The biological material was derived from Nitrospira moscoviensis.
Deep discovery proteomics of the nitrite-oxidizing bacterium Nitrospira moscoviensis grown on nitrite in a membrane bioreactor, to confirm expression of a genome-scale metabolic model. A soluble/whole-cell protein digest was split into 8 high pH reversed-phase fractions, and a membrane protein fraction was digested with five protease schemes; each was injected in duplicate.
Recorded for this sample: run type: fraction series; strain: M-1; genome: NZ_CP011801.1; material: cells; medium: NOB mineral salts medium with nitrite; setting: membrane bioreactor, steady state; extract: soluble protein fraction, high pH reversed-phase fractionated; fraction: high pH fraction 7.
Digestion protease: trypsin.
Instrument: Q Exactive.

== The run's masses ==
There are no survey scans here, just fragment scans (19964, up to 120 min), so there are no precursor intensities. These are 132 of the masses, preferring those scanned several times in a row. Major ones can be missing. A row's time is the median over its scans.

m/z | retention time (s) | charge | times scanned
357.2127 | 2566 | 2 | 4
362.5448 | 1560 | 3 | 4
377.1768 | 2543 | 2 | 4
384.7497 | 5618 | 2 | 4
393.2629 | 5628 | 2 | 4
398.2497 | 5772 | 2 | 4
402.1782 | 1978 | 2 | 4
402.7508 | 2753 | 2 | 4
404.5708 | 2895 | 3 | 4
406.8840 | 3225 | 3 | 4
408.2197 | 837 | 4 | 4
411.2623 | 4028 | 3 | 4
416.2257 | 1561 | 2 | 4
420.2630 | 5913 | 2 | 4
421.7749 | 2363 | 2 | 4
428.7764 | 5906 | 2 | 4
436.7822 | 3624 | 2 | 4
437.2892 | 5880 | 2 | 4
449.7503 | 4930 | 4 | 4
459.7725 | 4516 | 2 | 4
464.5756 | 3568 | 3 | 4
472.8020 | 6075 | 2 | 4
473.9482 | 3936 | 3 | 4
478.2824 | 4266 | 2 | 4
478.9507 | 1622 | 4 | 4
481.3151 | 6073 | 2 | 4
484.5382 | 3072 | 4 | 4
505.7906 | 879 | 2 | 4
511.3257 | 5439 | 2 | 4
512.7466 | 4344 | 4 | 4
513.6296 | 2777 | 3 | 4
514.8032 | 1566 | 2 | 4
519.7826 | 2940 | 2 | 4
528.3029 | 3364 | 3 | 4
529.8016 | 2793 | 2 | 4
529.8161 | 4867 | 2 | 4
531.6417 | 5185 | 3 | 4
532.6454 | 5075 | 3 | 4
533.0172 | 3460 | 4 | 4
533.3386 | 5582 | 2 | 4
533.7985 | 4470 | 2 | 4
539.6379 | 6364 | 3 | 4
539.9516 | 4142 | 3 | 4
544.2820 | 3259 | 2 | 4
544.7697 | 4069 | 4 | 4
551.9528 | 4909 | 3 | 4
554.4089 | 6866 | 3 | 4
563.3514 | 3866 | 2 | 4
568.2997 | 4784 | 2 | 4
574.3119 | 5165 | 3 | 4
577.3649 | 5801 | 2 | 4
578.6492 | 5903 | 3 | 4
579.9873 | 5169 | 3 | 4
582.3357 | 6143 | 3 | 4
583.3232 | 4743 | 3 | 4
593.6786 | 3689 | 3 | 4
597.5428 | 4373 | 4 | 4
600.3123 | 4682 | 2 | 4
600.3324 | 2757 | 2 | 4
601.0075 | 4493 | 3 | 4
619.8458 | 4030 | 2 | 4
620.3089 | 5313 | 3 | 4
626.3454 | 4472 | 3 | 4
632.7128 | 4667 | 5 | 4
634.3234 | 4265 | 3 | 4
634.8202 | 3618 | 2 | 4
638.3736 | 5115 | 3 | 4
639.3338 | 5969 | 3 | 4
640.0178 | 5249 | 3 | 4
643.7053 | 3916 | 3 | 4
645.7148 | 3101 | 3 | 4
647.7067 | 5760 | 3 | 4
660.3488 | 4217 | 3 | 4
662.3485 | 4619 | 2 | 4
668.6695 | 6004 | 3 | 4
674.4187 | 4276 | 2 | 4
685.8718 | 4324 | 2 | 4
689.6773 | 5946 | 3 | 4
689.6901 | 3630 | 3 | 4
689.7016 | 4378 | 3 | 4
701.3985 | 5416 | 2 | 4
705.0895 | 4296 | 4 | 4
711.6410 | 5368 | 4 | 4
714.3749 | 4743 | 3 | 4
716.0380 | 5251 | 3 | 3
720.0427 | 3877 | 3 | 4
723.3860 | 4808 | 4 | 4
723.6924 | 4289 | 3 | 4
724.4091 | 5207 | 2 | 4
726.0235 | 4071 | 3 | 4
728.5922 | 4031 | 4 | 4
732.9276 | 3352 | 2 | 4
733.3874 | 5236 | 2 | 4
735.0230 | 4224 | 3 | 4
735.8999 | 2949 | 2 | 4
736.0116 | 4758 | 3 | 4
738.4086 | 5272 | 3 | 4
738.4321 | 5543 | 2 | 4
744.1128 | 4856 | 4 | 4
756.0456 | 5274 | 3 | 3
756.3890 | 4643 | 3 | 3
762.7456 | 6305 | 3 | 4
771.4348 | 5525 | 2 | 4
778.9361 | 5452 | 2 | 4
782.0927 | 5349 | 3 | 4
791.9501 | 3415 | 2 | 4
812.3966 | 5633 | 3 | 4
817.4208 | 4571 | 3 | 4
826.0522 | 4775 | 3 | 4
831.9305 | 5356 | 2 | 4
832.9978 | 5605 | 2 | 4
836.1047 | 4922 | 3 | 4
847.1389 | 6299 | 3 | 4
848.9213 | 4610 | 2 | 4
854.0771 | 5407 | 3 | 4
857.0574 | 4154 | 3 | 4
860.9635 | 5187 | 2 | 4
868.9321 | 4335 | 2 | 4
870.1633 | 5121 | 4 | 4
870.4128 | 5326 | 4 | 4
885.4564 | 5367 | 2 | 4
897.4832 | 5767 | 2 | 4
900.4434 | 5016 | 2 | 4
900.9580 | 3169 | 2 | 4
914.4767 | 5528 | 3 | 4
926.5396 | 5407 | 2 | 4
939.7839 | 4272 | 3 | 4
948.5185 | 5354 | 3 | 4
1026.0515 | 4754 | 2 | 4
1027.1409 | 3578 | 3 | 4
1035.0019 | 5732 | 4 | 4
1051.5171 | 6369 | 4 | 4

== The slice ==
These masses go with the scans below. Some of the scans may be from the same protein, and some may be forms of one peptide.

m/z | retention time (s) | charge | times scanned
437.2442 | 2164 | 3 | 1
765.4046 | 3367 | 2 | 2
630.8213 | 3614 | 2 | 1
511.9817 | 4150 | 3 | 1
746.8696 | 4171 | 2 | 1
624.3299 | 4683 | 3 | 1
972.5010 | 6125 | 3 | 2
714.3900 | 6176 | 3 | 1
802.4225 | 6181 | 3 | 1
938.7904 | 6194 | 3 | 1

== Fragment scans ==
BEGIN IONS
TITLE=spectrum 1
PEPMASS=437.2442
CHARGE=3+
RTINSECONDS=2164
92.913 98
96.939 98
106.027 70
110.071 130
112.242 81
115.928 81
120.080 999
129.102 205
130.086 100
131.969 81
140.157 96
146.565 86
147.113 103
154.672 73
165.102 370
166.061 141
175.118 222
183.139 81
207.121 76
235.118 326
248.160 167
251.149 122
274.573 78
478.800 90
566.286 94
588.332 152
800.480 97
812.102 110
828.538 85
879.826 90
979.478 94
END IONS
Fragment matches: no assignments
Peptide: no peptide assigned

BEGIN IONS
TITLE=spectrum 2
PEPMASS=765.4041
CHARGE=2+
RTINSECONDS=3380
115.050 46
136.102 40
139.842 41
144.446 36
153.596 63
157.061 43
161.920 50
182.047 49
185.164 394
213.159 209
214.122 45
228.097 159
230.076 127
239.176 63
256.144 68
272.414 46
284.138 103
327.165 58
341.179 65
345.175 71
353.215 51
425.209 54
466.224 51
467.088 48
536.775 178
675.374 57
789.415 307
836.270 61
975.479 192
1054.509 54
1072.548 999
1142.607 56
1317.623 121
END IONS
Fragment matches:
y6: 675.374
y8: 789.415
y10: 1072.548
y10²⁺: 536.775
b2: 213.159
a2: 185.164
internal GG: 115.050
internal PW-CO: 256.144
internal PW: 284.138
Peptide: VLSSAPWGGGLQTTR [0.90]

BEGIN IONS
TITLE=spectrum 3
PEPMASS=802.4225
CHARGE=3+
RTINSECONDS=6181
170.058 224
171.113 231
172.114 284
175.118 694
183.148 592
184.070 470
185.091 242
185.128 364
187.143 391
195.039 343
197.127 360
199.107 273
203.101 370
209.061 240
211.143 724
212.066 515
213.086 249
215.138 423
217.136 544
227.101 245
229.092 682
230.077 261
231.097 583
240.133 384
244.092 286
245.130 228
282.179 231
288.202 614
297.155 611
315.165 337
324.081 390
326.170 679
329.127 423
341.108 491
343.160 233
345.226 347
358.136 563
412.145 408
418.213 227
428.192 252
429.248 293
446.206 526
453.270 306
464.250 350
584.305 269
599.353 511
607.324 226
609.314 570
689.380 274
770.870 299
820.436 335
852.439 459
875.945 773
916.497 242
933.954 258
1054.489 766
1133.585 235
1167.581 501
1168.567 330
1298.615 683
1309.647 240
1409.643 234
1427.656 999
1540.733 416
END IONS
Fragment matches: no assignments
Peptide: not identified

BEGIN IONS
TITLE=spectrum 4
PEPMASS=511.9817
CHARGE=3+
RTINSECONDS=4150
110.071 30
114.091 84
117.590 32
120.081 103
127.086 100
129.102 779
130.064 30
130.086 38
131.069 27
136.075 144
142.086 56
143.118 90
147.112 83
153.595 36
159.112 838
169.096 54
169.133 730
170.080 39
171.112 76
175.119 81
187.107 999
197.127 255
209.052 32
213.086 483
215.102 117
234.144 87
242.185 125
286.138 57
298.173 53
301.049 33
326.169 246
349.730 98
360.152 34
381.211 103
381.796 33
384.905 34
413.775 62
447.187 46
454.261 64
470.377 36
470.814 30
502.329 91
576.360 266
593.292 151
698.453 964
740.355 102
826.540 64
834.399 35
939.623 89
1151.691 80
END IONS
Fragment matches:
y1: 175.119
y4: 502.329
y6: 698.453
y6²⁺: 349.730
y7: 826.540
y7²⁺: 413.775
y8: 939.623
y10: 1151.691
y10²⁺: 576.360
b2: 187.107
b2-H2O: 169.096
a2: 159.112
internal VP-CO: 169.133
internal VP: 197.127
internal PD: 213.086
internal LK: 242.185
internal PDL: 326.169
internal PDLK: 454.261
Peptide: SVPVPDLKPVLTLR [0.99]

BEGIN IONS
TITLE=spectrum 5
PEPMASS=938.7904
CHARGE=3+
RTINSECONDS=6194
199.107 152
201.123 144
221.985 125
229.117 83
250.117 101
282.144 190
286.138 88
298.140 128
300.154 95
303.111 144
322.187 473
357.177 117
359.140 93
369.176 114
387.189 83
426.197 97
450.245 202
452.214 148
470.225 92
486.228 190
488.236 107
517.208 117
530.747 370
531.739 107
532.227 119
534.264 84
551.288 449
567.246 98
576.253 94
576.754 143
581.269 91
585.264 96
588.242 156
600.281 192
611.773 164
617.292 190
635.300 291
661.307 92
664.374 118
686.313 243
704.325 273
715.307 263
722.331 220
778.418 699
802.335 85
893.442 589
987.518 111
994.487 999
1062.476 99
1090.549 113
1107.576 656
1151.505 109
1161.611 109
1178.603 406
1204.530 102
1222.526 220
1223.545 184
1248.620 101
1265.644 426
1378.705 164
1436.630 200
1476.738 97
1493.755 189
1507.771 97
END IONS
Fragment matches:
y2: 322.187
y3: 450.245
y4: 551.288
y5: 664.374
y6: 778.418
y7: 893.442
y8: 994.487
y9: 1107.576
y10: 1178.603
y11: 1265.644
y13: 1493.755
b2: 199.107
b3: 300.154
b4: 387.189
b5: 488.236
b6: 635.300
b7: 722.331
b11: 1151.505
b12: 1222.526
b14: 1436.630
y4-NH3: 534.264
y11-NH3: 1248.620
y13-NH3: 1476.738
b3-H2O: 282.144
b4-H2O: 369.176
b5-H2O: 470.225
b6-H2O: 617.292
b7-H2O: 704.325
b12-H2O: 1204.530
internal LS: 201.123
internal DL: 229.117
internal SPT: 286.138
internal C[+57.0215]AA: 303.111
internal AAVD: 357.177
internal PTC[+57.0215]AAV: 600.281
Peptide: PTTSTFSPTC[+57.0215]AAVDLSALTDNLTQFR [0.99]

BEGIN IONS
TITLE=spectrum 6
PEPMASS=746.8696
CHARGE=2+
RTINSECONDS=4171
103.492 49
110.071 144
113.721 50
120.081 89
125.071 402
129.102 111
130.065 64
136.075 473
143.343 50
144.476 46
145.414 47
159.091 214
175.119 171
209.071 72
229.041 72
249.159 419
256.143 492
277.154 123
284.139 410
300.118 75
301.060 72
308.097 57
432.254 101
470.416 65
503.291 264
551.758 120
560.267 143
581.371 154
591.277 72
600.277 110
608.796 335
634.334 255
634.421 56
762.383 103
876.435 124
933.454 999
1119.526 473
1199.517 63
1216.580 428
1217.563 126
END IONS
Fragment matches:
y1: 175.119
y4: 432.254
y5: 503.291
y6: 634.334
y7: 762.383
y8: 876.435
y9: 933.454
y10: 1119.526
y10²⁺: 560.267
y11: 1216.580
y11²⁺: 608.796
b2: 277.154
y10-NH3²⁺: 551.758
y11-NH3²⁺: 600.277
a2: 249.159
internal PW-CO: 256.143
internal PW: 284.139
imm Y: 136.075
imm W: 159.091
Peptide: IYPWGNQMAGLSR [0.99]

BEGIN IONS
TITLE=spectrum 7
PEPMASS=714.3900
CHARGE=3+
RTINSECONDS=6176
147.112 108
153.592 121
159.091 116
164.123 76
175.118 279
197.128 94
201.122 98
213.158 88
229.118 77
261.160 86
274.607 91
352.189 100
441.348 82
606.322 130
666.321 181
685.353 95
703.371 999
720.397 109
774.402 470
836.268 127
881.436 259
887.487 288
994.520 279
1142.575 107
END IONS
Fragment matches:
y1: 175.118
y6: 606.322
y7: 703.371
y7²⁺: 352.189
y8: 774.402
y9: 887.487
b10: 881.436
b11: 994.520
y7-H2O: 685.353
internal LD-CO: 201.122
internal LD: 229.118
internal IF: 261.160
Peptide: GPAAEGGLDLIFLLAPTSTAAR [0.90]

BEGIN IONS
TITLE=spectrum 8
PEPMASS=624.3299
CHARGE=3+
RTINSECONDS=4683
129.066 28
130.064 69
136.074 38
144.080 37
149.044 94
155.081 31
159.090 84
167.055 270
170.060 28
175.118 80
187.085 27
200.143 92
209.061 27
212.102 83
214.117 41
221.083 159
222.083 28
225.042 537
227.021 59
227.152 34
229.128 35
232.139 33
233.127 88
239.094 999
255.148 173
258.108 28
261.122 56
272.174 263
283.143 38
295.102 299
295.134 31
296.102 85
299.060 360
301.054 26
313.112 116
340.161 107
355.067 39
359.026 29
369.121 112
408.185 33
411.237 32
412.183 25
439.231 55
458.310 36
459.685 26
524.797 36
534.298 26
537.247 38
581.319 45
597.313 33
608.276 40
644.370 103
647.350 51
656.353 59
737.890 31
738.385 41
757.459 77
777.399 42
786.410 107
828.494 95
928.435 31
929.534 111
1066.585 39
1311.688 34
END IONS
Fragment matches:
y1: 175.118
y2: 232.139
y4: 458.310
y6: 644.370
y7: 757.459
y8: 828.494
y9: 929.534
y10: 1066.585
y13: 1311.688
y13²⁺: 656.353
y14²⁺: 737.890
y15²⁺: 786.410
y10-H2O²⁺: 524.797
y13-H2O²⁺: 647.350
y15-H2O²⁺: 777.399
a2: 272.174
internal THT: 340.161
imm Y: 136.074
imm W: 159.090
y14²⁺ iso1: 738.385
Peptide: WLPYSGTHTAIGELIGR [0.99]

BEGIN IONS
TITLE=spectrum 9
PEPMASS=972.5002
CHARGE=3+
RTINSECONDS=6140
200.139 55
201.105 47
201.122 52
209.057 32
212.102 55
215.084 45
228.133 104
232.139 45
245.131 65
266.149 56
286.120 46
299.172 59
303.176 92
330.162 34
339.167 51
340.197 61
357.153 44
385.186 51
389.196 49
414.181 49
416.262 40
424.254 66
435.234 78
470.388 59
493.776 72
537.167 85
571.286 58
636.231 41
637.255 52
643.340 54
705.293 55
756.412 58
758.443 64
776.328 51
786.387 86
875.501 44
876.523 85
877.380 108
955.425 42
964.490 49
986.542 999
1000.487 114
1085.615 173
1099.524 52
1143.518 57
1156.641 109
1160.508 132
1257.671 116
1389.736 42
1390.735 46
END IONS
Fragment matches:
y2: 232.139
y3: 303.176
y4: 416.262
y7: 758.443
y9: 986.542
y9²⁺: 493.776
y10: 1085.615
y11: 1156.641
b2: 228.133
b3: 299.172
b7: 643.340
b8: 756.412
b10: 1000.487
a2: 200.139
internal SL: 201.122
internal LM: 245.131
internal PC[+57.0215]VG: 414.181
internal PMTQL: 571.286
Peptide: QVASSLGIDEPC[+57.0215]VGLMTAVPMTQLIAGR selected as M+1 [0.90]

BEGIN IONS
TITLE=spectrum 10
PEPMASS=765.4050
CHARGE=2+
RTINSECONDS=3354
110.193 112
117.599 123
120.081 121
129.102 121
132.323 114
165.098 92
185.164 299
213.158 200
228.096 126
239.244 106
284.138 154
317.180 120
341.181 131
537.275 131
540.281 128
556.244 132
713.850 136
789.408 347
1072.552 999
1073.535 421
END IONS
The same precursor as scan 2 and at about the same time. Shared peaks include scan 2's b2, y8 and y10.
Fragment matches:
y8: 789.408
y10: 1072.552
b2: 213.158
a2: 185.164
internal PW: 284.138
Peptide: VLSSAPWGGGLQTTR [0.60]

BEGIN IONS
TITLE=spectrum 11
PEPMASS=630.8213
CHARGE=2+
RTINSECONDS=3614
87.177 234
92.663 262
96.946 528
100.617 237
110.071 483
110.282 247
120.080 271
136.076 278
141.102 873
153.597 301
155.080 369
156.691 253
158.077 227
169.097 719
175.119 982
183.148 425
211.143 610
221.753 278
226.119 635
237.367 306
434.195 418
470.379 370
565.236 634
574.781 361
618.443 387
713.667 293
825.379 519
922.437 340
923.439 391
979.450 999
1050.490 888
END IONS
Fragment matches:
y1: 175.119
y4: 434.195
y5: 565.236
y7: 825.379
y8: 922.437
y9: 979.450
y10: 1050.490
b2: 211.143
a2: 183.148
internal PA-CO: 141.102
internal GP: 155.080
internal PA: 169.097
internal PAG: 226.119
imm F: 120.080
y8 iso1: 923.439
Peptide: IPAGPFLMGSDR [0.99]

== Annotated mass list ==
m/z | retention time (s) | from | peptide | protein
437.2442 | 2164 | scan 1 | unknown | -
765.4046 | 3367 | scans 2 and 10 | VLSSAPWGGGLQTTR | Putative Adenosylcobinamide amidohydrolase (A0A0K2GBB9)
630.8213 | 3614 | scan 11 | IPAGPFLMGSDR | Sulfatase-modifying factor enzyme-like domain-containing protein (A0A0K2GJ04)
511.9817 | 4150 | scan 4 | SVPVPDLKPVLTLR | alr
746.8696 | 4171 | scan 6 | IYPWGNQMAGLSR | Sulfatase-modifying factor enzyme-like domain-containing protein (A0A0K2GJ04)
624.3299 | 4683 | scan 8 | WLPYSGTHTAIGELIGR | Putative Adenosylcobinamide amidohydrolase (A0A0K2GBB9)
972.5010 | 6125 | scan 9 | QVASSLGIDEPC[+57.0215]VGLMTAVPMTQLIAGR selected as M+1 | Putative Adenosylcobinamide amidohydrolase (A0A0K2GBB9)
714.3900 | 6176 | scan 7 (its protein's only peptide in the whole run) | GPAAEGGLDLIFLLAPTSTAAR | trpA (rests on one peptide)
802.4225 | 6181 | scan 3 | unknown | -
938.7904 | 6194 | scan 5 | PTTSTFSPTC[+57.0215]AAVDLSALTDNLTQFR | alr

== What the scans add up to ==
- Scans 2, 8 and 9: 3 peptides of Putative Adenosylcobinamide amidohydrolase (NITMOv2_1841, A0A0K2GBB9). These scans cover residues 30-44, 80-107 and 210-226 of its 251 residues. Scan 10 may belong here too.
- Scans 4 and 5: 2 peptides of Alanine racemase (alr, A0A0K2GBC5). These scans cover residues 2-27 and 238-251 of its 386 residues.
- Scans 6 and 11: 2 peptides of Sulfatase-modifying factor enzyme-like domain-containing protein (NITMOv2_4541, A0A0K2GJ04). These scans cover residues 57-68 and 168-180 of its 304 residues.